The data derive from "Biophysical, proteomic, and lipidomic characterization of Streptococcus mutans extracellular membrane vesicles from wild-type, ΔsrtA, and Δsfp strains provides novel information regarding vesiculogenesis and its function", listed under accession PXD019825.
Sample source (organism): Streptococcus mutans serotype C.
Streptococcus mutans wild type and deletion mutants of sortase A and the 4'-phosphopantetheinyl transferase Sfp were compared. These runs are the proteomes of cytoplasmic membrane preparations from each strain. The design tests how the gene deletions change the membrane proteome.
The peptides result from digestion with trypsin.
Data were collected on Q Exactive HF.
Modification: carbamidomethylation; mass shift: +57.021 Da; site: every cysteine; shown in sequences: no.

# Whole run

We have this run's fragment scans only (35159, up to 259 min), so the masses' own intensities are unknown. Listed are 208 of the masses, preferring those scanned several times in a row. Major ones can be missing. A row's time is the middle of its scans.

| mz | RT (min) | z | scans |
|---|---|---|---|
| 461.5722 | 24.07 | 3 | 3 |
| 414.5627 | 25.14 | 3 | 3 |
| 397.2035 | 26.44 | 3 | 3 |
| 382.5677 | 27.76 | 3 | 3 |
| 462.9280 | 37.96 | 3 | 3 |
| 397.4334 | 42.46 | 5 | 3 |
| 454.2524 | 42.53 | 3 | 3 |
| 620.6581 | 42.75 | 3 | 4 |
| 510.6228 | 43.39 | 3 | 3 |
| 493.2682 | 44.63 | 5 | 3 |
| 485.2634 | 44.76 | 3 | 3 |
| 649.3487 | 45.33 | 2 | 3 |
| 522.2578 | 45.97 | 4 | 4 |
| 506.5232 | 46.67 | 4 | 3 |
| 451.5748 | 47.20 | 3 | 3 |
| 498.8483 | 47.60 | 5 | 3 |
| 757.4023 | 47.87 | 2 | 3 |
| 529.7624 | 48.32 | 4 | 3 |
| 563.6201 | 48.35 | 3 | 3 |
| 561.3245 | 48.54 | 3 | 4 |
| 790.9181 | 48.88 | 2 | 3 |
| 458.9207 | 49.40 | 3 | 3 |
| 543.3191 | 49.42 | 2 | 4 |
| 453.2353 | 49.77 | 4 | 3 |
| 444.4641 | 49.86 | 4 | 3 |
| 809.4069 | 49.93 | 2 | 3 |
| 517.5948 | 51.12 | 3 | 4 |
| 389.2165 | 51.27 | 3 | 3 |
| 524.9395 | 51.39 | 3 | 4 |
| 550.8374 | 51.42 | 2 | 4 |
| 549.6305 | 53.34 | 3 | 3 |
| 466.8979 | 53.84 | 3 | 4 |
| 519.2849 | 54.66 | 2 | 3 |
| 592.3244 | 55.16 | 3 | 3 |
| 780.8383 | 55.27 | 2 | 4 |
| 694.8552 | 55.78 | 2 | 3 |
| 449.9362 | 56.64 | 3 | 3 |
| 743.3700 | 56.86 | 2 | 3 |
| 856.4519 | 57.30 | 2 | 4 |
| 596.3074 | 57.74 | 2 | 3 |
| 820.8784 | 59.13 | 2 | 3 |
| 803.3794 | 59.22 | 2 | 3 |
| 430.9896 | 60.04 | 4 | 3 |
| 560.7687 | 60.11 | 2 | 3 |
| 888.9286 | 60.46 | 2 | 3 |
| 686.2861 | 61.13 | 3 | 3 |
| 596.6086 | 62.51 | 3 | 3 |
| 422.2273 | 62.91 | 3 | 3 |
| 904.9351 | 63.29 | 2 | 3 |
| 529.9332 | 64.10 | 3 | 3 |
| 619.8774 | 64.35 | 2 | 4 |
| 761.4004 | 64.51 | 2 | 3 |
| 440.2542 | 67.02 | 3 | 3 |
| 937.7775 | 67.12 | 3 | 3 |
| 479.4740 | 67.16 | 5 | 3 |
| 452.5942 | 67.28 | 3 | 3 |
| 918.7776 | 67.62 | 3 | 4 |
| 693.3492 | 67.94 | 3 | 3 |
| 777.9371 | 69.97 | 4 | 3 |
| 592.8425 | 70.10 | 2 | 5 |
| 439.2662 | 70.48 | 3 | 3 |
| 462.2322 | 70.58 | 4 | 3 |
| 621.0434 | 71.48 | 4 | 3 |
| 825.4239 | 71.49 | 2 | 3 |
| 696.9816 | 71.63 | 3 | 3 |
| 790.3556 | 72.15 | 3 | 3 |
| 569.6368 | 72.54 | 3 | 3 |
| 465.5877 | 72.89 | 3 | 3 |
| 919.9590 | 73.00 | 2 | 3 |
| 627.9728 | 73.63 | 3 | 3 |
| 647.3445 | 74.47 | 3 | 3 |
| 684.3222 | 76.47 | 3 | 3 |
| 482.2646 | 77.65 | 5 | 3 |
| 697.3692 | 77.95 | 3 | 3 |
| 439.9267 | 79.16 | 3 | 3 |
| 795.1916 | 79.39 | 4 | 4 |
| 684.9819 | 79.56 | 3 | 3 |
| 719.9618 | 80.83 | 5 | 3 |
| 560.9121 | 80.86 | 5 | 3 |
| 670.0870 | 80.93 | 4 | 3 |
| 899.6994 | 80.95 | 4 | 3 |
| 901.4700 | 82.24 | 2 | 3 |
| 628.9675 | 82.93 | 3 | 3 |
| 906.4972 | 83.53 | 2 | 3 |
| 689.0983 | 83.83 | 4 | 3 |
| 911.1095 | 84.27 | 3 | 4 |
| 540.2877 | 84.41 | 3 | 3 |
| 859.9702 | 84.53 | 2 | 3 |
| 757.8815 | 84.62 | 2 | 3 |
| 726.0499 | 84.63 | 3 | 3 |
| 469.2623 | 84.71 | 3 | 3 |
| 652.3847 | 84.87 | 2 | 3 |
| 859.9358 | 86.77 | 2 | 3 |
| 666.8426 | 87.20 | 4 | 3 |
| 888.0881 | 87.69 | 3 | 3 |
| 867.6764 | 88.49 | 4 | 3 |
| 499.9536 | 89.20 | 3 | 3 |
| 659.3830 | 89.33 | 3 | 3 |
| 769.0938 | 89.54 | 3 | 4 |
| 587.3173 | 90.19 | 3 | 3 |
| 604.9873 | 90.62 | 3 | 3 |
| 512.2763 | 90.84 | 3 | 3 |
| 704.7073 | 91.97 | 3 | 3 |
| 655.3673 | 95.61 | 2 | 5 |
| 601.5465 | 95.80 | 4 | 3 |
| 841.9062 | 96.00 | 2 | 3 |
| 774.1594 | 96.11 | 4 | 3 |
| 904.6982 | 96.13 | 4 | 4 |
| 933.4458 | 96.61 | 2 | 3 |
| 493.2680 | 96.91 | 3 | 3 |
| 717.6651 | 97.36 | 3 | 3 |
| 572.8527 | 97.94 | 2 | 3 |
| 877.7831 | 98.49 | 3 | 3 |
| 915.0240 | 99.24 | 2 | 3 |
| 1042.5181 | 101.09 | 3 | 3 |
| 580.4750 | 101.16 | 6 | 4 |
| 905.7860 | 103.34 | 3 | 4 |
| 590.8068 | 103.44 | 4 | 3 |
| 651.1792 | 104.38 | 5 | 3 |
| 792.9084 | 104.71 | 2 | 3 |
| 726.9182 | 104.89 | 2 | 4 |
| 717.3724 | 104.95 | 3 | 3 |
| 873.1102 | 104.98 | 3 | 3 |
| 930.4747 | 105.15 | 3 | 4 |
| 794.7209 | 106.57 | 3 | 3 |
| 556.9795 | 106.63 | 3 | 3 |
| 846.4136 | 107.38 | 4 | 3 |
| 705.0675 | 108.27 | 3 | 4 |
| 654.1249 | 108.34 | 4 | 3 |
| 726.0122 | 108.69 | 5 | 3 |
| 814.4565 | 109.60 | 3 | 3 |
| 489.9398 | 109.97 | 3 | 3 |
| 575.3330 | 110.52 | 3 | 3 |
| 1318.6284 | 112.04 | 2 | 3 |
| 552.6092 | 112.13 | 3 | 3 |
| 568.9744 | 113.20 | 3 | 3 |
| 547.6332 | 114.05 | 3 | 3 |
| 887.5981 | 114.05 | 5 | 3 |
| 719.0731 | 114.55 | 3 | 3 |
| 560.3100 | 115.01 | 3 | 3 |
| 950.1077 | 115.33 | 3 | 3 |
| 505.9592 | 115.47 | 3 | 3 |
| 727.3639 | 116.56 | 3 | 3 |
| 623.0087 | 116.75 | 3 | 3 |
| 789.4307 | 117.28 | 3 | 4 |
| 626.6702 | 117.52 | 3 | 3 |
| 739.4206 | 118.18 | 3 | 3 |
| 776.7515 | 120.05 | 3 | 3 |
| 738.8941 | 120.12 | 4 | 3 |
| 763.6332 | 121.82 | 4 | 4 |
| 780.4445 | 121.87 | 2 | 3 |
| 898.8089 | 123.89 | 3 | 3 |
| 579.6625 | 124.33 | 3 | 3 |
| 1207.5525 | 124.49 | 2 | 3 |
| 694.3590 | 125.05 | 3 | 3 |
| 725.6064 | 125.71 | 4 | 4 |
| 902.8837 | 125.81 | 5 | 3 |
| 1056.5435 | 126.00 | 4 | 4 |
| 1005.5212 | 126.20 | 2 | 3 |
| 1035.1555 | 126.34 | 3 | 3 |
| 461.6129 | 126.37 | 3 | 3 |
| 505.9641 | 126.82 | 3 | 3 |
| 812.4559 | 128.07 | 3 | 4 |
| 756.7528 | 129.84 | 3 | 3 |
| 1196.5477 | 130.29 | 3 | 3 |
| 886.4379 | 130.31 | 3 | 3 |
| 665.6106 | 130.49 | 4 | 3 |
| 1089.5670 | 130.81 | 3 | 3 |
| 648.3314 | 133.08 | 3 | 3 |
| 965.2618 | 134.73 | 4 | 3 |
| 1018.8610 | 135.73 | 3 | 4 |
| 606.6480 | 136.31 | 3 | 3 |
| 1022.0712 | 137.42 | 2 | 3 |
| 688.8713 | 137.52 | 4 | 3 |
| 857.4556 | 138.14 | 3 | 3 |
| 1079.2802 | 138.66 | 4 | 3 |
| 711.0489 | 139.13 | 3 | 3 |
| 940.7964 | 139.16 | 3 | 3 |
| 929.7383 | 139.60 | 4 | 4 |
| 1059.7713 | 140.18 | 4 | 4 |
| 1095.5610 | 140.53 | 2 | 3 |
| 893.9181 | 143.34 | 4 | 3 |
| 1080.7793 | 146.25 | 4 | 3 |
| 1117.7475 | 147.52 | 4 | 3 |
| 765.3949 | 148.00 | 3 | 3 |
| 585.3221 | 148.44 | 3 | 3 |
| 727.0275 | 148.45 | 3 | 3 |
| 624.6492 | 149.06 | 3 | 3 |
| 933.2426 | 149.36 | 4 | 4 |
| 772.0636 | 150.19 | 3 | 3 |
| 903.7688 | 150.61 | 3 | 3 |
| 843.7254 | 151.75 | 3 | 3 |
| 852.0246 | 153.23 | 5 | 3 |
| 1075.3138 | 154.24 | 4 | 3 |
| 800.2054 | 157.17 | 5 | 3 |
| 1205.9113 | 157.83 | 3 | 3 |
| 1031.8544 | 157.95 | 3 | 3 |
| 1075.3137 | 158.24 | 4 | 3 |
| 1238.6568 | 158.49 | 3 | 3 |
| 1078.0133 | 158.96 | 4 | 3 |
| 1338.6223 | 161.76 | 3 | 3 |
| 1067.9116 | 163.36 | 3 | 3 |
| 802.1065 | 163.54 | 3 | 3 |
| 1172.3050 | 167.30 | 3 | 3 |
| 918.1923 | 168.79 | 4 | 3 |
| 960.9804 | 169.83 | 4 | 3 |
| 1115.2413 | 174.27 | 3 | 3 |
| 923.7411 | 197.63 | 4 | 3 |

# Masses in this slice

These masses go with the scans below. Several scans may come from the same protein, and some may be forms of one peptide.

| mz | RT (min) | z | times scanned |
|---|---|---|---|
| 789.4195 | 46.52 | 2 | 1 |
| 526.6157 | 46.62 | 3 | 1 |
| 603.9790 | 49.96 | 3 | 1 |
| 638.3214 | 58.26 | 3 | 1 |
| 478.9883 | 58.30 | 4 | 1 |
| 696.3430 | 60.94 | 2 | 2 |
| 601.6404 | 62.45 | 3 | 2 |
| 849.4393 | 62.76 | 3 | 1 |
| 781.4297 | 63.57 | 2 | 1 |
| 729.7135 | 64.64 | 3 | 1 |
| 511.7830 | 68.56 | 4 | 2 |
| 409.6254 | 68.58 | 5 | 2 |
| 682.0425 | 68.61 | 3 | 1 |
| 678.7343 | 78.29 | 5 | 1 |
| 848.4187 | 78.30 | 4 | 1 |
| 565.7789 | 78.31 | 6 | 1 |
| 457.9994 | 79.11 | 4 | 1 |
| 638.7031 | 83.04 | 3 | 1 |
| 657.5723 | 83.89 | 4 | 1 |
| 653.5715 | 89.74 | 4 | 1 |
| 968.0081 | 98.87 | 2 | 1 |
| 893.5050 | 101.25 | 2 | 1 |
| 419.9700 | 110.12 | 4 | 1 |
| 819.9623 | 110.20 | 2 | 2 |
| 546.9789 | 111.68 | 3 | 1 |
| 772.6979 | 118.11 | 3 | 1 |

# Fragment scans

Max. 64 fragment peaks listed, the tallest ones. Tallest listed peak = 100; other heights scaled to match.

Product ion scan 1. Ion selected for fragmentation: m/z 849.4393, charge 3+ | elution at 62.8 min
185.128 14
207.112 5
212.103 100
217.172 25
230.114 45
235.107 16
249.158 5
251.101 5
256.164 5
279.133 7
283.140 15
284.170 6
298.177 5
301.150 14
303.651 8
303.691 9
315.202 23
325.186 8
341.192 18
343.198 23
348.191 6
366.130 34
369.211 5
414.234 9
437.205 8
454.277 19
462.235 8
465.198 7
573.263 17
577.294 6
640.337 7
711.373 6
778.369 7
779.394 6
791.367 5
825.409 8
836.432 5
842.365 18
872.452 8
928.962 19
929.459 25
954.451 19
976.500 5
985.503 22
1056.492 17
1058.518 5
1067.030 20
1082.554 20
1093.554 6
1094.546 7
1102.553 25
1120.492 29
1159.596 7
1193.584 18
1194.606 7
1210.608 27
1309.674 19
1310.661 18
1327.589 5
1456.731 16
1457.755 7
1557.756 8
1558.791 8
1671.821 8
Peak assignments: {"185.13": "internal AI", "207.11": "internal AY-CO", "212.10": "b_3-H2O", "230.11": "b_3", "235.11": "internal AY", "256.16": "internal AIA", "284.17": "y_2", "315.20": "a_4", "325.19": "b_4-H2O", "341.19": "y_3", "343.20": "b_4", "348.19": "internal IAY", "414.23": "b_5", "454.28": "y_4", "462.24": "internal AYIN", "577.29": "b_6", "640.34": "y_6", "711.37": "y_7", "779.39": "y_14^2+", "825.41": "y_8", "836.43": "y_15^2+", "928.96": "y_17^2+", "929.46": "y_17^2+ M+1", "954.45": "y_9", "976.50": "y_18-H2O^2+", "985.50": "y_18^2+", "1058.52": "y_19-NH3^2+", "1067.03": "y_19^2+", "1082.55": "y_10", "1093.55": "y_20-H2O^2+", "1094.55": "b_21-H2O^2+", "1102.55": "y_20^2+", "1193.58": "y_11-NH3", "1194.61": "y_22^2+", "1210.61": "y_11", "1309.67": "y_12", "1456.73": "y_13", "1671.82": "y_15"}
ID: ASAIAYINANTFVQKENAGEIGHK (confidence 0.99)

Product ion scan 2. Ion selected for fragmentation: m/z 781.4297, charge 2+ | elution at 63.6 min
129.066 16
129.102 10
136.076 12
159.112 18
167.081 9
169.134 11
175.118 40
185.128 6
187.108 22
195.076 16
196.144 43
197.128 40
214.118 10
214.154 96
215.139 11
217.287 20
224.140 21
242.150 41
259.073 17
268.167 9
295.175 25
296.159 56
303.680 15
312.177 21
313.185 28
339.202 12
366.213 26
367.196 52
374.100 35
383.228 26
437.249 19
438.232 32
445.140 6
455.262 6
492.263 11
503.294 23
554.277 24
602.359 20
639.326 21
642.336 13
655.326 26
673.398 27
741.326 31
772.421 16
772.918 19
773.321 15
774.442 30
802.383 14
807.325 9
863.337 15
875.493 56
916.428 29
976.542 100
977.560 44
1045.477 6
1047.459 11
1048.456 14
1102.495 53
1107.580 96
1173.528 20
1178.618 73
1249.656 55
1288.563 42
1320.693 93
Peak assignments: {"159.11": "internal VS-CO", "175.12": "y_1", "185.13": "internal IA", "187.11": "internal VS", "214.12": "internal AAA", "214.15": "a_2", "224.14": "b_2-H2O", "242.15": "b_2", "295.18": "b_3-H2O", "296.16": "b_3-NH3", "313.19": "b_3", "366.21": "b_4-H2O", "367.20": "b_4-NH3", "437.25": "b_5-H2O", "438.23": "b_5-NH3", "455.26": "b_5", "503.29": "y_5", "602.36": "y_6", "673.40": "y_7", "772.42": "p-H2O^2+", "772.92": "p-H2O^2+ M+1", "774.44": "y_8", "875.49": "y_9", "976.54": "y_10", "1107.58": "y_11", "1178.62": "y_12", "1249.66": "y_13", "1320.69": "y_14"}
ID: QIAAAMTTTAVSGLAR (confidence 0.90)

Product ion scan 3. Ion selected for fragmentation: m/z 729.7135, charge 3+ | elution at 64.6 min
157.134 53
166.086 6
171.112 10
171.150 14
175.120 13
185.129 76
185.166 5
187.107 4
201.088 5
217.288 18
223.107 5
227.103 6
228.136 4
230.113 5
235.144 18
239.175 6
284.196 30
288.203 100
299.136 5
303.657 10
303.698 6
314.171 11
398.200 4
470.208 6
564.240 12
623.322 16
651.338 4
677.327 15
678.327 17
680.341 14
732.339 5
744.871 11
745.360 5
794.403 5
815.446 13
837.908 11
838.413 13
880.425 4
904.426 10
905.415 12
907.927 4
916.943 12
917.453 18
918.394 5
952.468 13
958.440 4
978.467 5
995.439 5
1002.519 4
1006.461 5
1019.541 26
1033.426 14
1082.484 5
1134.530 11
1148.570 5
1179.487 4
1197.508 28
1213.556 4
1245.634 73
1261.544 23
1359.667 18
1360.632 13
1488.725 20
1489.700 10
Peak assignments: {"157.13": "a_2", "171.11": "internal VA", "175.12": "y_1", "185.13": "b_2", "187.11": "internal SV", "227.10": "internal PE", "228.14": "internal VAG", "230.11": "internal AGT", "284.20": "b_3", "288.20": "y_2", "623.32": "y_10^2+", "680.34": "y_11^2+", "744.87": "y_12^2+", "794.40": "y_13^2+", "815.45": "y_6", "837.91": "y_14^2+", "838.41": "y_14^2+ M+1", "907.93": "y_16-H2O^2+", "916.94": "y_16^2+", "917.45": "y_16^2+ M+1", "952.47": "y_17^2+", "1002.52": "y_8-NH3", "1019.54": "y_8", "1148.57": "y_9", "1245.63": "y_10", "1359.67": "y_11", "1488.73": "y_12"}
ID: ALVAGTSVENPEGFHFKDLR (confidence 0.99)
Probable co-eluting peptide: VVDIDADYVCYK (2+), giving b_3 314.17, y_3 470.21, y_5 732.34, y_8 1033.43, y_10 1261.54

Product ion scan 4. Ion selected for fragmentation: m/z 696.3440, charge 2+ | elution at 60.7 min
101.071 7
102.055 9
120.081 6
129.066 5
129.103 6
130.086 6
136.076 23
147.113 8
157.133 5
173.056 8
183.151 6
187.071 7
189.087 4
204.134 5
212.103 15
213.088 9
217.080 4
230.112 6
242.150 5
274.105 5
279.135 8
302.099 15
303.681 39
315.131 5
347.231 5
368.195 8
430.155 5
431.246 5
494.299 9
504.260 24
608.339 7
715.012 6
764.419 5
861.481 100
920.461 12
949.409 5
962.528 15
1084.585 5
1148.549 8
Peak assignments: {"101.07": "imm. Q", "102.06": "imm. E", "120.08": "imm. F", "129.10": "y_1-H2O", "130.09": "y_1-NH3", "147.11": "y_1", "173.06": "b_2", "187.07": "internal GE", "212.10": "internal QT-H2O", "230.11": "internal QT", "274.11": "a_3", "302.10": "b_3", "315.13": "internal GEQ", "347.23": "y_3", "368.20": "internal PGVN", "430.16": "b_4", "431.25": "y_8^2+", "494.30": "y_4", "608.34": "y_5", "764.42": "y_7", "861.48": "y_8", "962.53": "y_9"}
ID: DGEQTPGVNFSIK (confidence 0.99)

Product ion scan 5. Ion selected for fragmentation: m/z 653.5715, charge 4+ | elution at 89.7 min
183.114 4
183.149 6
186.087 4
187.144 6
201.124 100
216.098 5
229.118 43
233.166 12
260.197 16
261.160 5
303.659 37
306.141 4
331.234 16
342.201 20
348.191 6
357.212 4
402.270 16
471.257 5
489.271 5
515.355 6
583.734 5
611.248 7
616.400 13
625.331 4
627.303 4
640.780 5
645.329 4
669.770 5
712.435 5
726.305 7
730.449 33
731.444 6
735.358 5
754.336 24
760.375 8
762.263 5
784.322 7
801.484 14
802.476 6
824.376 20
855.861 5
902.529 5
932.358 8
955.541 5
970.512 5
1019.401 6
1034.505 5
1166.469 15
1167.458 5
Peak assignments: {"186.09": "internal AN", "201.12": "a_2", "216.10": "internal NT", "229.12": "b_2", "233.17": "internal IF-CO", "260.20": "y_2", "261.16": "internal IF", "331.23": "y_3", "342.20": "b_3", "348.19": "internal IFS", "357.21": "y_7-NH3^2+", "402.27": "y_4", "471.26": "b_4-H2O", "489.27": "b_4", "515.36": "y_5", "616.40": "y_6", "712.44": "y_7-H2O", "730.45": "y_7", "754.34": "b_13^2+", "762.26": "internal PHCHDD", "801.48": "y_8", "902.53": "y_9"}
ID: DIIFSPHCHDDLGMATANTLAAIK (confidence 0.99)

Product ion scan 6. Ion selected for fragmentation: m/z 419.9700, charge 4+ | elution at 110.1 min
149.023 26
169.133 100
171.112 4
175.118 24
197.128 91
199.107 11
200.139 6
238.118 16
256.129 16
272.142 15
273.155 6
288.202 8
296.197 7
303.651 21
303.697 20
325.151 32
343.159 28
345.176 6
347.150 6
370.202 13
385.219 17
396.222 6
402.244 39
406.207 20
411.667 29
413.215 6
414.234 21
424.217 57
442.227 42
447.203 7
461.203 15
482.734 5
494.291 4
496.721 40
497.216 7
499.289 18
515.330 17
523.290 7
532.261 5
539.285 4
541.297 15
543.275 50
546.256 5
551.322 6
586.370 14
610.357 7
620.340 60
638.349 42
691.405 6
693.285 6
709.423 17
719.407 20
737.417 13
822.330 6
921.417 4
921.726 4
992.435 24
Peak assignments: {"175.12": "y_1", "288.20": "y_2", "325.15": "b_4-NH3", "385.22": "y_3-NH3", "402.24": "y_3", "413.22": "b_5", "515.33": "y_4", "586.37": "y_5", "693.29": "b_7", "822.33": "b_8", "992.44": "b_10"}
ID: AGNVALEEVAVALNIR, carrying a calcium ion in place of two protons (+37.947 Da) at an undetermined site (confidence 0.90)

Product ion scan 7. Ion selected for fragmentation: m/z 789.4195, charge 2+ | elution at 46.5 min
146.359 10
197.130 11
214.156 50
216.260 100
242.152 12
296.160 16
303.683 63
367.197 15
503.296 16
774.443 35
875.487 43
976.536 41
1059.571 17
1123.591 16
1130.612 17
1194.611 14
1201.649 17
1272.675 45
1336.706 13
Against scan 2, the neutral mass is about 15.98 Da heavier. Recurring here: that scan's b_2, y_5, y_8, y_9 and y_10. Moved by the same mass: that scan's y_12 to 1194.61.
Peak assignments: {"214.16": "a_2", "242.15": "b_2", "296.16": "b_3-NH3", "367.20": "b_4-NH3", "503.30": "y_5", "774.44": "y_8", "875.49": "y_9", "976.54": "y_10", "1123.59": "y_11", "1130.61": "y_12-CH4SO", "1194.61": "y_12", "1201.65": "y_13-CH4SO", "1336.71": "y_14"}
ID: QIAAAM(ox)TTTAVSGLAR (confidence 0.90)

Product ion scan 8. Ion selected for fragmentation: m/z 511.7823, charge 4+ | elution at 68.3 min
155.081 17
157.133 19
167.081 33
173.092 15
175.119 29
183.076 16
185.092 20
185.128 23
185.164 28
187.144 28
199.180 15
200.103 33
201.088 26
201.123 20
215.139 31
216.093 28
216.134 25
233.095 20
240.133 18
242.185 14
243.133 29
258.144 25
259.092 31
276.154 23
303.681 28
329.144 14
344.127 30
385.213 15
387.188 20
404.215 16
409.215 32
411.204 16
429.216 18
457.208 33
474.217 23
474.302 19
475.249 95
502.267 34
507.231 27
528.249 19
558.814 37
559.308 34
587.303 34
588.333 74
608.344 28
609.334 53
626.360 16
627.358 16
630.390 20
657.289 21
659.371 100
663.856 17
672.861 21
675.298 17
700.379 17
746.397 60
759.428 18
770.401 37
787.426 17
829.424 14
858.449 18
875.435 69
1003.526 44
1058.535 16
Peak assignments: {"173.09": "b_3^2+", "175.12": "y_1", "216.13": "b_2", "387.19": "internal KEE", "409.22": "y_3", "429.22": "y_7-H2O^2+", "474.22": "b_4", "502.27": "y_8^2+", "558.81": "y_9^2+", "559.31": "a_5", "587.30": "b_5", "608.34": "y_10^2+", "609.33": "y_5", "663.86": "y_11-H2O^2+", "672.86": "y_11^2+", "700.38": "b_6", "746.40": "y_6", "829.42": "b_7", "875.44": "y_7", "1003.53": "y_8"}
ID: SKEEILEVIKEHVTYAR (confidence 0.99)
Probable co-eluting peptide: EMTLAEAQALAQEK (3+), giving y_2 276.15, y_3 404.22, y_4 475.25, y_5 588.33, y_6 659.37, b_6 675.30, y_7 787.43

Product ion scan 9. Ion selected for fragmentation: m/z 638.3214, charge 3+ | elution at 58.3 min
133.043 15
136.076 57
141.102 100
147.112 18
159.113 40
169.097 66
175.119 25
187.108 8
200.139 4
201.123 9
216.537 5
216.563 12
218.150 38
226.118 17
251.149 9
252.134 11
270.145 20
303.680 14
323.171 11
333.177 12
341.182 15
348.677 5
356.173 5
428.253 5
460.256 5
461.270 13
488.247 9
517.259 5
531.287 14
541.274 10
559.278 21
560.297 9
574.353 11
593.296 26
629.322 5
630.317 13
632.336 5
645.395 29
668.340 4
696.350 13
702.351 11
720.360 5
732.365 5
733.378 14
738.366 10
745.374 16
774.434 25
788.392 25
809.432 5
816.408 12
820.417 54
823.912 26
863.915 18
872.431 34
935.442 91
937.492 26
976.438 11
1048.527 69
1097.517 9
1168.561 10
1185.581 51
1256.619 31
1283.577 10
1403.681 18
Peak assignments: {"133.04": "imm. C(cam)", "136.08": "imm. Y", "147.11": "y_1", "159.11": "a_2", "169.10": "b_2-H2O", "187.11": "b_2", "200.14": "y_2-H2O", "201.12": "y_2-NH3", "218.15": "y_2", "333.18": "y_3", "428.25": "internal ALKD", "461.27": "y_4", "517.26": "b_5", "574.35": "y_5", "645.40": "y_6", "745.37": "b_7", "774.43": "y_7", "816.41": "b_8", "863.92": "y_15^2+", "937.49": "y_8", "976.44": "b_9", "1097.52": "y_9", "1168.56": "y_10", "1283.58": "y_11"}
ID: SVKSDIDACYEALKDAK (confidence 0.90)

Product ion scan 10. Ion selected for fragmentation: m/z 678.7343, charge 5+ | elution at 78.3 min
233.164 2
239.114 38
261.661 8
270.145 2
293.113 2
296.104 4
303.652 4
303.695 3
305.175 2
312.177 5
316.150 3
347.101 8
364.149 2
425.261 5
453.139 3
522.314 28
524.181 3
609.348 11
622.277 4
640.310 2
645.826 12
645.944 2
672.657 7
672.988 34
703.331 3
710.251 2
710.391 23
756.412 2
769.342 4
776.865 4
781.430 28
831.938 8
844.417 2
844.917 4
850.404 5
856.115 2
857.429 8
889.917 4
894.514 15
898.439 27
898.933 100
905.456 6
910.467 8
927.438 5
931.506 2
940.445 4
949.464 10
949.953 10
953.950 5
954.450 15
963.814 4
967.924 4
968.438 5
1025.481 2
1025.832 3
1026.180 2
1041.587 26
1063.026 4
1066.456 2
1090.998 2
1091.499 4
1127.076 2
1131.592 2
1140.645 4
Peak assignments: {"261.66": "y_4^2+", "305.18": "y_5^2+", "312.18": "y_2", "316.15": "b_3", "347.10": "internal DAC", "364.15": "internal YEA", "425.26": "y_3", "453.14": "internal CYE", "522.31": "y_4", "524.18": "internal ACYE", "609.35": "y_5", "622.28": "internal PQCHV", "710.39": "y_6", "769.34": "internal PQCHVF", "781.43": "y_7", "894.51": "y_8", "905.46": "y_15^2+", "968.44": "b_17-NH3^2+", "1041.59": "y_9", "1140.65": "y_10"}
ID: SDIDACYEALKDAKFPQCHVFIATSPIHR (confidence 0.90)

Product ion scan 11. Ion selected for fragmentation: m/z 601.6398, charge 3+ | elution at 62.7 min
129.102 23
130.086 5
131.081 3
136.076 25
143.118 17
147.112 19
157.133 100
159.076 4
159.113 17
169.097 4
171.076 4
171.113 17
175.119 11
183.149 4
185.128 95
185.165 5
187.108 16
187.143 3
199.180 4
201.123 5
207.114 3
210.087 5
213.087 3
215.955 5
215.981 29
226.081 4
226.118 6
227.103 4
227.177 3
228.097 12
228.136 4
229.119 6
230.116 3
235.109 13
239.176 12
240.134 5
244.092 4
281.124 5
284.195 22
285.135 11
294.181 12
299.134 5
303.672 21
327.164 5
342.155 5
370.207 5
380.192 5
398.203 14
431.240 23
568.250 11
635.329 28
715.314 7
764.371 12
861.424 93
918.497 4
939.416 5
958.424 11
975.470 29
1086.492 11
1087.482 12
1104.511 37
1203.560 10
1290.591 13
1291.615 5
Against scan 3, this peptide measures about 384.22 Da lighter. The peaks in common include scan 3's b_2 and b_3. Shifted by that mass: that scan's y_8 to 635.33 (y_5 here), y_10 to 861.42 (y_7 here), y_12 to 1104.51 (y_9 here).
Peak assignments: {"129.10": "y_1-H2O", "130.09": "y_1-NH3", "131.08": "internal GT-CO", "143.12": "internal VA-CO", "147.11": "y_1", "157.13": "a_2", "159.08": "internal GT", "159.11": "internal SV-CO", "169.10": "internal SV-H2O", "171.11": "internal VA", "185.13": "b_2", "187.11": "internal SV", "201.12": "internal VE-CO", "226.08": "internal EN-H2O", "227.10": "internal PE", "228.14": "internal VAG", "229.12": "internal VE", "244.09": "internal EN", "284.20": "b_3", "285.14": "internal FH", "294.18": "y_2", "342.16": "internal GFH", "431.24": "y_3", "568.25": "internal PEGFH", "635.33": "y_5", "715.31": "internal PEGFHF", "764.37": "y_6", "861.42": "y_7", "975.47": "y_8", "1086.49": "y_9-H2O", "1087.48": "y_9-NH3", "1104.51": "y_9"}
ID: ALVAGTSVENPEGFHFK (confidence 0.99)

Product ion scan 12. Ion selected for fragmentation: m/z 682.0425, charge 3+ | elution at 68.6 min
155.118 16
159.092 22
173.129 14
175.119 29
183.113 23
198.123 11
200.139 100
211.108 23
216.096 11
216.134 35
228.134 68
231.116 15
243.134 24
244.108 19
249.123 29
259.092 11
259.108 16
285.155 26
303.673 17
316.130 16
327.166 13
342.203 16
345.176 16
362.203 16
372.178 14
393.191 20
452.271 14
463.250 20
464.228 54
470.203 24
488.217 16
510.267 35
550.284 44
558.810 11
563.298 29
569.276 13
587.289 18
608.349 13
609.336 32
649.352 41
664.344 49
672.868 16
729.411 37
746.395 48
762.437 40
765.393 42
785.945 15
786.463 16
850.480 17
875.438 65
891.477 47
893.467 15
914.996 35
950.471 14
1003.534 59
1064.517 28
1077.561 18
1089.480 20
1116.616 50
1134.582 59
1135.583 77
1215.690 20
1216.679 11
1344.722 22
The same neutral mass as scan 8, in a different charge state and at about the same time. Shared peaks include scan 8's y_1, y_5, y_6, y_7, y_8, y_9^2+, y_10^2+ and y_11^2+.
Peak assignments: {"175.12": "y_1", "198.12": "b_2-H2O", "216.13": "b_2", "327.17": "b_3-H2O", "342.20": "internal LEV", "345.18": "b_3", "372.18": "internal EEI", "510.27": "y_4", "558.81": "y_9^2+", "608.35": "y_10^2+", "609.34": "y_5", "672.87": "y_11^2+", "729.41": "y_12^2+", "746.40": "y_6", "785.95": "y_13^2+", "850.48": "y_14^2+", "875.44": "y_7", "891.48": "b_15-NH3^2+", "915.00": "y_15^2+", "1003.53": "y_8", "1116.62": "y_9", "1215.69": "y_10", "1344.72": "y_11"}
ID: SKEEILEVIKEHVTYAR (confidence 0.99)
Probable co-eluting peptide: NLGWEIVSTGGTK (2+), giving b_2 228.13, b_3 285.16, y_4 362.20, y_5 463.25, y_6 550.28, y_7 649.35, y_8 762.44, y_10 1077.56, y_11 1134.58

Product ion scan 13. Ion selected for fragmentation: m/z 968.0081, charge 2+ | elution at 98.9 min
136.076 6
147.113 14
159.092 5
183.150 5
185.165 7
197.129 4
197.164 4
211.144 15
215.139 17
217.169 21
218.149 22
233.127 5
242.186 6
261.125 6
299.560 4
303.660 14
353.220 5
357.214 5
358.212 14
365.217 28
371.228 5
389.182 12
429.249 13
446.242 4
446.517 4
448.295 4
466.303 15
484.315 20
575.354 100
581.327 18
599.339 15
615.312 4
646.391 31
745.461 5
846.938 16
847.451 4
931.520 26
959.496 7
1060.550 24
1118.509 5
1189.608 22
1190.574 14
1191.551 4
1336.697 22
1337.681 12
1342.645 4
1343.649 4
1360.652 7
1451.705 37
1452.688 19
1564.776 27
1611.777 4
Peak assignments: {"147.11": "y_1", "183.15": "internal PL-CO", "211.14": "internal PL", "215.14": "a_2", "218.15": "y_2", "242.19": "internal LK", "353.22": "b_3-H2O", "357.21": "internal KLD", "358.21": "internal PLF", "365.22": "y_3", "371.23": "b_3", "429.25": "internal APLF", "466.30": "b_4-H2O", "484.32": "b_4", "575.35": "y_5", "581.33": "b_5-H2O", "599.34": "b_5", "646.39": "y_6", "745.46": "y_7", "846.94": "y_15^2+", "931.52": "y_9", "959.50": "p-NH3^2+", "1060.55": "y_10", "1189.61": "y_11", "1190.57": "b_10", "1342.65": "b_12-H2O", "1343.65": "b_12-NH3", "1360.65": "b_12", "1451.71": "y_13", "1564.78": "y_14"}
ID: ELKLDFEEGEVAPLFAK (confidence 0.99)

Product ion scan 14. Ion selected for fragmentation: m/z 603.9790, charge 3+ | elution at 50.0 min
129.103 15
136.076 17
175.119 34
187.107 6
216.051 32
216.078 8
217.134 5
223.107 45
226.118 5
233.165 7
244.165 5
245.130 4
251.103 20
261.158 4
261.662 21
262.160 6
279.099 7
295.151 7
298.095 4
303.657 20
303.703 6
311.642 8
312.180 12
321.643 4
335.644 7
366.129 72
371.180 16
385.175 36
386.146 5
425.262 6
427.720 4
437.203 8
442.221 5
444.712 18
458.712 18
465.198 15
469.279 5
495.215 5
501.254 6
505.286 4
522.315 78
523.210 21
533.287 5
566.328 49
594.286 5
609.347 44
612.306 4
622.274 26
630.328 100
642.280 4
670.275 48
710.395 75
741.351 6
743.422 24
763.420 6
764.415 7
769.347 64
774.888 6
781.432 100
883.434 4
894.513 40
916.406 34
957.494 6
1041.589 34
Compared with scan 10, the neutral mass is about 1579.72 Da lighter. Shared peaks include scan 10's y_3, y_4, y_4^2+, y_5, y_6, y_7, y_8 and y_9.
Peak assignments: {"175.12": "y_1", "217.13": "a_2", "226.12": "internal PQ", "233.17": "internal FI-CO", "245.13": "b_2", "261.16": "internal FI", "261.66": "y_4^2+", "295.15": "y_2-NH3", "298.10": "internal CH", "312.18": "y_2", "335.64": "b_5^2+", "385.18": "b_6^2+", "425.26": "y_3", "458.71": "b_7^2+", "505.29": "y_4-NH3", "522.32": "y_4", "523.21": "internal PQCH", "609.35": "y_5", "622.27": "internal PQCHV", "642.28": "a_5", "670.28": "b_5", "710.40": "y_6", "741.35": "b_13-NH3^2+", "763.42": "y_7-H2O", "764.42": "y_7-NH3", "769.35": "b_6", "774.89": "y_13-NH3^2+", "781.43": "y_7", "894.51": "y_8", "916.41": "b_7", "1041.59": "y_9"}
ID: FPQCHVFIATSPIHR (confidence 0.98)

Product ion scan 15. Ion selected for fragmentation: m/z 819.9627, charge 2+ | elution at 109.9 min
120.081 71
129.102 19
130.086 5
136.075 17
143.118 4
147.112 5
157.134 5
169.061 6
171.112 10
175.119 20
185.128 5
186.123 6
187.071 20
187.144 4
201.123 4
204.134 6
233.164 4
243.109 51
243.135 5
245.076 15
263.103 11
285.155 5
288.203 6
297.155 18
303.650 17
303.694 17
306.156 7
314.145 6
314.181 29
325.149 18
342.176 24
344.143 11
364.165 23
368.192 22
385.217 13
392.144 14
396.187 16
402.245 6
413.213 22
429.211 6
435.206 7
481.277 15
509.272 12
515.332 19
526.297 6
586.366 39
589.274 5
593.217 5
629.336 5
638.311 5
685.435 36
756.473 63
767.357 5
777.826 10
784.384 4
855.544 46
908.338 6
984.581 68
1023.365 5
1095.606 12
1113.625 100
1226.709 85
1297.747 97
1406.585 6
Against scan 6, this peptide measures about 37.94 Da lighter. Recurring here: that scan's b_5, y_1, y_2, y_3, y_4 and y_5. Moved by the same mass: scan 6's b_8 to 784.38.
Peak assignments: {"143.12": "internal VA-CO", "157.13": "internal AL-CO", "171.11": "internal VA", "175.12": "y_1", "185.13": "internal AL", "243.11": "b_3", "243.14": "internal LE", "285.16": "internal NVA", "288.20": "y_2", "314.18": "a_4", "325.15": "b_4-NH3", "342.18": "b_4", "385.22": "y_3-NH3", "396.19": "b_5-NH3", "402.25": "y_3", "413.21": "b_5", "509.27": "b_6-NH3", "515.33": "y_4", "526.30": "b_6", "586.37": "y_5", "638.31": "b_7-NH3", "685.44": "y_6", "756.47": "y_7", "767.36": "b_8-NH3", "784.38": "b_8", "855.54": "y_8", "984.58": "y_9", "1095.61": "y_10-H2O", "1113.63": "y_10", "1226.71": "y_11", "1297.75": "y_12"}
ID: AGNVALEEVAVALNIR (confidence 0.99)

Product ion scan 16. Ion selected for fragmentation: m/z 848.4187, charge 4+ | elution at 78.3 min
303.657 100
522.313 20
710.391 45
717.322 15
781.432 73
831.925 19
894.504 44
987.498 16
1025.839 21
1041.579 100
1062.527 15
Peak assignments: {"522.31": "y_4", "710.39": "y_6", "781.43": "y_7", "831.93": "y_14^2+", "894.50": "y_8", "1041.58": "y_9"}
ID: SDIDACYEALKDAKFPQCHVFIATSPIHR with an M+1 precursor (confidence 0.90)

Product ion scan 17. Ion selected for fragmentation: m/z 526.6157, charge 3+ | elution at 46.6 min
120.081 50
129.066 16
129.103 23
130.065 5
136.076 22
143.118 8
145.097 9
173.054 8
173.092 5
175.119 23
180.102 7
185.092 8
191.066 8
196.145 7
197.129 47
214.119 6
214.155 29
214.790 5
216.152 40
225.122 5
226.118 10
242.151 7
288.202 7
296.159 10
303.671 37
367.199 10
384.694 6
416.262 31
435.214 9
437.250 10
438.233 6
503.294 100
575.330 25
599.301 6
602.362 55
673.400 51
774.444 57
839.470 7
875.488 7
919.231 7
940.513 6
The same neutral mass as scan 7, in a different charge state and at about the same time. Shared peaks include scan 7's b_2, y_5, y_8 and y_9.
Peak assignments: {"145.10": "internal TA-CO", "173.09": "internal TA", "175.12": "y_1", "214.12": "internal AAA", "214.16": "a_2", "225.12": "b_2-NH3", "242.15": "b_2", "296.16": "b_3-NH3", "367.20": "b_4-NH3", "416.26": "y_4", "437.25": "b_5-H2O", "438.23": "b_5-NH3", "503.29": "y_5", "602.36": "y_6", "673.40": "y_7", "774.44": "y_8", "875.49": "y_9"}
ID: QIAAAM(ox)TTTAVSGLAR (confidence 0.99)

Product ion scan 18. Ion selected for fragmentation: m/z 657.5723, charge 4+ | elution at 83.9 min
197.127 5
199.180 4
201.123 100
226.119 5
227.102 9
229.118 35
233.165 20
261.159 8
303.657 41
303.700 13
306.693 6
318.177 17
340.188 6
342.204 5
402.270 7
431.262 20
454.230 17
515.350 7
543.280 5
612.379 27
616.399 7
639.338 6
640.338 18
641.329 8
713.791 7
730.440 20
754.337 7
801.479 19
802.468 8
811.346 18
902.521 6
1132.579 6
Against scan 5, the neutral mass is about 16.00 Da heavier. The peaks in common include scan 5's b_3, b_13^2+, y_4, y_5, y_6, y_7, y_8 and y_9.
Peak assignments: {"201.12": "a_2", "229.12": "b_2", "233.17": "internal IF-CO", "261.16": "internal IF", "342.20": "b_3", "402.27": "y_4", "515.35": "y_5", "616.40": "y_6", "730.44": "y_7", "754.34": "b_13^2+", "801.48": "y_8", "902.52": "y_9"}
ID: DIIFSPHCHDDLGM(ox)ATANTLAAIK (confidence 0.90)

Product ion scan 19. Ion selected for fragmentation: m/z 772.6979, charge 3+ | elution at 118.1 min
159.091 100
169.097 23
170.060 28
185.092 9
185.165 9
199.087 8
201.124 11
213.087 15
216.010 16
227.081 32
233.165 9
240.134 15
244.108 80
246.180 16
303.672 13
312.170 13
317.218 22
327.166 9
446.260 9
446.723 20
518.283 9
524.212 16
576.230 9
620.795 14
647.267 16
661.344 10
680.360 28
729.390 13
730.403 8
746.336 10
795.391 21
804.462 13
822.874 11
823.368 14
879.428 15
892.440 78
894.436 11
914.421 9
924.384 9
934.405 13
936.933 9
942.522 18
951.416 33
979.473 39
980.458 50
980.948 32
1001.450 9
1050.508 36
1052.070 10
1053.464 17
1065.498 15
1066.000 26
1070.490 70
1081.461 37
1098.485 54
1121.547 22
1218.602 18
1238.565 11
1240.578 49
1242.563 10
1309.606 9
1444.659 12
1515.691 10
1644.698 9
Peak assignments: none
ID: none found

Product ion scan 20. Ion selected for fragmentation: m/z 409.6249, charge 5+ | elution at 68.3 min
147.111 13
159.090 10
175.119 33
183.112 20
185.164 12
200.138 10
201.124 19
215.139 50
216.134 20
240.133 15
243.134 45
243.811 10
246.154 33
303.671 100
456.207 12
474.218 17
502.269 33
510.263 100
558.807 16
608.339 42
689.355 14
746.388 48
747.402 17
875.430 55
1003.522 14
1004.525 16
Same neutral mass as scan 8, at another charge and at about the same time. Shared peaks include that scan's b_4, y_1, y_6, y_7, y_8, y_8^2+, y_9^2+ and y_10^2+.
Peak assignments: {"175.12": "y_1", "183.11": "internal VT-H2O", "201.12": "internal VT", "215.14": "internal EI-CO", "216.13": "b_2", "243.13": "internal EI", "246.15": "y_2", "456.21": "b_4-H2O", "474.22": "b_4", "502.27": "y_8^2+", "510.26": "y_4", "558.81": "y_9^2+", "608.34": "y_10^2+", "746.39": "y_6", "875.43": "y_7", "1003.52": "y_8", "1004.53": "y_8 M+1"}
ID: SKEEILEVIKEHVTYAR (confidence 0.90)

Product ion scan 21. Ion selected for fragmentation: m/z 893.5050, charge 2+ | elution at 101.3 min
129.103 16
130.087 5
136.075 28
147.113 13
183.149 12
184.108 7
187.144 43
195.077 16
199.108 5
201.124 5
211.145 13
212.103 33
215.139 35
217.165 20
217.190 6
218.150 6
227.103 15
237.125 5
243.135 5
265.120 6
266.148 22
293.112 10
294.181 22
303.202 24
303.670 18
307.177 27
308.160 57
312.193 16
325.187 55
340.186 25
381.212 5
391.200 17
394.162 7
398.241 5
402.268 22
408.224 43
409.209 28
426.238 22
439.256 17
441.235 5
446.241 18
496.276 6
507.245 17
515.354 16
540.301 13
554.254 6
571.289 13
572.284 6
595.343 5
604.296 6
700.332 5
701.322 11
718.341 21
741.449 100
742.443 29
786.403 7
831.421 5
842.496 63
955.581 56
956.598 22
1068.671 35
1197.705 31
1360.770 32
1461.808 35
Peak assignments: {"129.10": "y_1-H2O", "130.09": "y_1-NH3", "136.08": "imm. Y", "147.11": "y_1", "183.15": "internal PL-CO", "184.11": "a_2", "187.14": "internal LT-CO", "195.08": "b_2-NH3", "199.11": "internal TP", "211.15": "internal PL", "212.10": "b_2", "215.14": "internal LT", "227.10": "internal PE", "237.13": "internal TY-CO", "243.14": "internal EI", "265.12": "internal TY", "293.11": "internal YE", "294.18": "internal PLT-H2O", "303.20": "y_3", "307.18": "b_3-H2O", "308.16": "b_3-NH3", "312.19": "internal PLT", "325.19": "b_3", "340.19": "internal PEL", "394.16": "internal TYE", "398.24": "a_4", "402.27": "y_4", "408.22": "b_4-H2O", "409.21": "b_4-NH3", "426.24": "b_4", "439.26": "internal PELV", "441.24": "internal ITPE", "496.28": "internal PELVG", "507.25": "internal LTYE", "515.35": "y_5", "571.29": "b_5-H2O", "595.34": "internal PELVGV", "604.30": "internal PLTYE", "700.33": "b_6-H2O", "718.34": "b_6", "741.45": "y_7", "831.42": "b_7", "842.50": "y_8", "955.58": "y_9", "1068.67": "y_10", "1197.71": "y_11", "1360.77": "y_12", "1461.81": "y_13"}
ID: NPLTYEIITPELVGVK (confidence 0.99)

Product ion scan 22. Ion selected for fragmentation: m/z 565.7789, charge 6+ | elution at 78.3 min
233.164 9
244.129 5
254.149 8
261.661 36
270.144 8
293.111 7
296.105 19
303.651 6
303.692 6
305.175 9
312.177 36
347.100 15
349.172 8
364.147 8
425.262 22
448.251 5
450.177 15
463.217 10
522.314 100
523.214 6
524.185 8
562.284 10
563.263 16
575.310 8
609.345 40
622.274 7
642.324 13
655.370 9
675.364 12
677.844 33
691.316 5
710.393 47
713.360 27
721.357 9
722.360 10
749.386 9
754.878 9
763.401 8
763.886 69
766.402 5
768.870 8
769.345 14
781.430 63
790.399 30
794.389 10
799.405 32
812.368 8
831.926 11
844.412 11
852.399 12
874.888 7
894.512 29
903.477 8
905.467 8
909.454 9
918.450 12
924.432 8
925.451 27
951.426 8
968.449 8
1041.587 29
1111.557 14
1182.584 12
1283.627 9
The same neutral mass as scan 10, in a different charge state and at about the same time. Shared peaks include that scan's y_4^2+, y_5, y_5^2+, y_6, y_7, y_8, y_9 and y_15^2+.
Peak assignments: {"244.13": "internal KD", "261.66": "y_4^2+", "293.11": "internal YE", "305.18": "y_5^2+", "312.18": "y_2", "347.10": "internal DAC", "364.15": "internal YEA", "425.26": "y_3", "522.31": "y_4", "609.35": "y_5", "622.27": "internal PQCHV", "710.39": "y_6", "769.35": "internal PQCHVF", "781.43": "y_7", "831.93": "y_14^2+", "894.51": "y_8", "905.47": "y_15^2+", "968.45": "b_17-NH3^2+", "1041.59": "y_9"}
ID: SDIDACYEALKDAKFPQCHVFIATSPIHR (confidence 0.90)

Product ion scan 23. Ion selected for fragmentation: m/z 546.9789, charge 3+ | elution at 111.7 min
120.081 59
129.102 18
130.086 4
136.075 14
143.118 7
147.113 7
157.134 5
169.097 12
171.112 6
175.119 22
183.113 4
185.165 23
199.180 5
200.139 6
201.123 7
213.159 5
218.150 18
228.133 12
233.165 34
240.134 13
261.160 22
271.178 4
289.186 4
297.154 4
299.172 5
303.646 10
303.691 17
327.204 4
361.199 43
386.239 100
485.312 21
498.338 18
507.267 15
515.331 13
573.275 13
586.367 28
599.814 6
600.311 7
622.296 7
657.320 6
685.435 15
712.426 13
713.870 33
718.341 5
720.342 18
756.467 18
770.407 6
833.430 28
Same neutral mass as scan 15, in a different charge state, but 2 min later. Recurring here: that scan's y_1, y_4, y_5, y_6 and y_7.
Peak assignments: {"175.12": "y_1", "271.18": "y_2-NH3", "515.33": "y_4", "586.37": "y_5", "685.44": "y_6", "756.47": "y_7"}
ID: AGNVALEEVAVALNIR (confidence 0.90)

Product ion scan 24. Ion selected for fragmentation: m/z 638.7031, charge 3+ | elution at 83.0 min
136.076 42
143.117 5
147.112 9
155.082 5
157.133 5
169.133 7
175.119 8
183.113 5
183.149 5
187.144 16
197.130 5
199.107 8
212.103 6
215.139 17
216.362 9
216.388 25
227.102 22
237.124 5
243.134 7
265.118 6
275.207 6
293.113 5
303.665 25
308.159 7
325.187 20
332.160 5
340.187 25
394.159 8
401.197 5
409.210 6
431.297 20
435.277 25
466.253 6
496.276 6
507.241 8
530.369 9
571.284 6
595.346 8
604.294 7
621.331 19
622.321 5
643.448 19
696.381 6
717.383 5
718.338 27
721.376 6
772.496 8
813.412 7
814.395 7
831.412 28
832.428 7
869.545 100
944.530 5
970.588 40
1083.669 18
Compared with scan 21, this peptide measures about 128.09 Da heavier. Shared peaks include that scan's b_2, b_3, b_6, b_7 and y_1. Shifted by that mass: scan 21's y_3 to 431.30 (y_4 here), y_4 to 530.37 (y_5 here), y_5 to 643.45 (y_6 here), y_7 to 869.55 (y_8 here), y_8 to 970.59 (y_9 here).
Peak assignments: {"136.08": "imm. Y", "147.11": "y_1", "187.14": "internal LT-CO", "197.13": "internal LT-H2O", "199.11": "internal TP", "212.10": "b_2", "215.14": "internal LT", "227.10": "internal PE", "237.12": "internal TY-CO", "243.13": "internal EI", "265.12": "internal TY", "275.21": "y_2", "293.11": "internal YE", "308.16": "b_3-NH3", "325.19": "b_3", "340.19": "internal PEL", "394.16": "internal TYE", "409.21": "b_4-NH3", "431.30": "y_4", "435.28": "y_8^2+", "496.28": "internal PELVG", "507.24": "internal LTYE", "530.37": "y_5", "571.28": "b_5-H2O", "595.35": "internal PELVGV", "604.29": "internal PLTYE", "643.45": "y_6", "717.38": "internal PLTYEI", "718.34": "b_6", "772.50": "y_7", "813.41": "b_7-H2O", "814.40": "b_7-NH3", "831.41": "b_7", "869.55": "y_8", "970.59": "y_9", "1083.67": "y_10"}
ID: NPLTYEIITPELVGVKK (confidence 0.99)

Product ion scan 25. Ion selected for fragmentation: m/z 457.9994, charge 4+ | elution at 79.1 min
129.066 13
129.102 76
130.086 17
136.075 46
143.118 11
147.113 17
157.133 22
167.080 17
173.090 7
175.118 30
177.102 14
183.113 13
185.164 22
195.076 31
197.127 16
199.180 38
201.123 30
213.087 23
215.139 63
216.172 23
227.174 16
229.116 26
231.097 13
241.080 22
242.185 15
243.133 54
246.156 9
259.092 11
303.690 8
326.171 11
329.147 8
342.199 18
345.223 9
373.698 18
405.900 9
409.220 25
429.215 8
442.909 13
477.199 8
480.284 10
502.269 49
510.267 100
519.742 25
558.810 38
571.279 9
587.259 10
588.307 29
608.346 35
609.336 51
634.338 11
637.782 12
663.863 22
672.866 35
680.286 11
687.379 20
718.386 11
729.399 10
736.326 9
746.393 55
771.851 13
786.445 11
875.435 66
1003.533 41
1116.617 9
Relative to scan 20, this peptide measures about 215.12 Da lighter. The peaks in common include that scan's y_2, y_4, y_6, y_7, y_8, y_8^2+, y_9^2+ and y_10^2+. Moved by the same mass: scan 20's b_4 to 259.09 (b_2 here).
Peak assignments: {"136.08": "imm. Y", "175.12": "y_1", "183.11": "internal VT-H2O", "199.18": "internal IL-CO", "201.12": "internal VT", "215.14": "internal EI-CO", "227.17": "internal IL", "229.12": "internal EV", "231.10": "a_2", "241.08": "b_2-H2O", "242.19": "internal IK", "243.13": "internal EI", "246.16": "y_2", "259.09": "b_2", "342.20": "internal LEV", "373.70": "y_6^2+", "405.90": "y_10^3+", "409.22": "y_3", "429.22": "y_7-H2O^2+", "502.27": "y_8^2+", "510.27": "y_4", "558.81": "y_9^2+", "608.35": "y_10^2+", "609.34": "y_5", "663.86": "y_11-H2O^2+", "672.87": "y_11^2+", "746.39": "y_6", "875.44": "y_7", "1003.53": "y_8", "1116.62": "y_9"}
ID: EEILEVIKEHVTYAR (confidence 0.99)

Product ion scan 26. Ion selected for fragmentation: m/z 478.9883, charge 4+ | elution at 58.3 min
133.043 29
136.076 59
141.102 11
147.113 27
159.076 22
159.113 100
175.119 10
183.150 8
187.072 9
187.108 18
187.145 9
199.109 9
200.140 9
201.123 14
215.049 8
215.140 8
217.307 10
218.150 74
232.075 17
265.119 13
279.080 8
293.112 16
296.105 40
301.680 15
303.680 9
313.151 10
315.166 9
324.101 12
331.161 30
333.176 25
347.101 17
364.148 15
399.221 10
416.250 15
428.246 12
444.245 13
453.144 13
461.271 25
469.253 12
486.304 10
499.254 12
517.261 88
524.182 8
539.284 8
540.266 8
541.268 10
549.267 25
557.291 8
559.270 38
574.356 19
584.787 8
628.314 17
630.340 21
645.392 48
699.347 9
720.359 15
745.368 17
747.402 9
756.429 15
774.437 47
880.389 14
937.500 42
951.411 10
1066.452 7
The same neutral mass as scan 9, in a different charge state and at about the same time. The peaks in common include that scan's y_1, y_2, y_3, y_4, y_5, y_6, y_7 and y_8.
Peak assignments: {"133.04": "imm. C(cam)", "136.08": "imm. Y", "147.11": "y_1", "159.08": "internal DA-CO", "159.11": "a_2", "187.07": "internal DA", "187.11": "b_2", "200.14": "y_2-H2O", "201.12": "y_2-NH3", "218.15": "y_2", "232.08": "internal AC", "265.12": "internal YE-CO", "293.11": "internal YE", "296.11": "internal CY-CO", "313.15": "internal KSD-H2O", "315.17": "y_3-H2O", "324.10": "internal CY", "331.16": "internal KSD", "333.18": "y_3", "347.10": "internal DAC", "364.15": "internal YEA", "428.25": "internal ALKD", "444.25": "y_4-NH3", "453.14": "internal CYE", "461.27": "y_4", "469.25": "y_8^2+", "499.25": "b_5-H2O", "517.26": "b_5", "524.18": "internal ACYE", "540.27": "y_9-H2O^2+", "549.27": "y_9^2+", "574.36": "y_5", "584.79": "y_10^2+", "630.34": "b_6", "645.39": "y_6", "745.37": "b_7", "756.43": "y_7-H2O", "774.44": "y_7", "937.50": "y_8"}
ID: SVKSDIDACYEALKDAK (confidence 0.99)

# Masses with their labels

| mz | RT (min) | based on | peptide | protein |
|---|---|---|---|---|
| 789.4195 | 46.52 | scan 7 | QIAAAM(ox)TTTAVSGLAR | leuA |
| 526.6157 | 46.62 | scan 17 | QIAAAM(ox)TTTAVSGLAR | leuA |
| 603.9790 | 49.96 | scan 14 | FPQCHVFIATSPIHR | leuA |
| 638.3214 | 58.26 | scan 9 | SVKSDIDACYEALKDAK | leuA |
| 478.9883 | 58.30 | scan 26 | SVKSDIDACYEALKDAK | leuA |
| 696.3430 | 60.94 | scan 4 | DGEQTPGVNFSIK | leuA |
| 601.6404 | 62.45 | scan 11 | ALVAGTSVENPEGFHFK | leuA |
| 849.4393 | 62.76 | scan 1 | ASAIAYINANTFVQKENAGEIGHK | leuA |
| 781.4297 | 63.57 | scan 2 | QIAAAMTTTAVSGLAR | leuA |
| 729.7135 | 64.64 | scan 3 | ALVAGTSVENPEGFHFKDLR | leuA |
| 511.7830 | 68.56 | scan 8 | SKEEILEVIKEHVTYAR | leuA |
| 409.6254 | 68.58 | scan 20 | SKEEILEVIKEHVTYAR | leuA |
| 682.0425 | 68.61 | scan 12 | SKEEILEVIKEHVTYAR | leuA |
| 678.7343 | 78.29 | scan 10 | SDIDACYEALKDAKFPQCHVFIATSPIHR | leuA |
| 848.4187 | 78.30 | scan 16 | SDIDACYEALKDAKFPQCHVFIATSPIHR with an M+1 precursor | leuA |
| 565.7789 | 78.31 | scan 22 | SDIDACYEALKDAKFPQCHVFIATSPIHR | leuA |
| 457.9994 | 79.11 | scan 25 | EEILEVIKEHVTYAR | leuA |
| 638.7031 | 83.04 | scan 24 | NPLTYEIITPELVGVKK | leuA |
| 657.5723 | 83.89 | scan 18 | DIIFSPHCHDDLGM(ox)ATANTLAAIK | leuA |
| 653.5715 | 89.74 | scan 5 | DIIFSPHCHDDLGMATANTLAAIK | leuA |
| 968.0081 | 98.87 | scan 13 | ELKLDFEEGEVAPLFAK | leuA |
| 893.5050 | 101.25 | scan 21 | NPLTYEIITPELVGVK | leuA |
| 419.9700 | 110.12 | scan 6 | AGNVALEEVAVALNIR with a calcium ion in place of two protons (+37.947 Da) (unlocalised) | leuA |
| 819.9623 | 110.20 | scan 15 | AGNVALEEVAVALNIR | leuA |
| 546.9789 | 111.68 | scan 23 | AGNVALEEVAVALNIR | leuA |
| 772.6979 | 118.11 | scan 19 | unassigned | - |

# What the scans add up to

- Scans 1, 2, 3, 4, 5, 6, 7, 8, 9, 10, 11, 12, 13, 14, 15, 16, 17, 18, 20, 21, 22, 23, 24, 25 and 26: 15 peptides of 2-isopropylmalate synthase (leuA, A0AAX1K392). These scans cover residues 13-25, 59-106, 113-129, 195-218, 235-250, 306-322, 342-358, 376-395 and 488-511 of its 521 residues.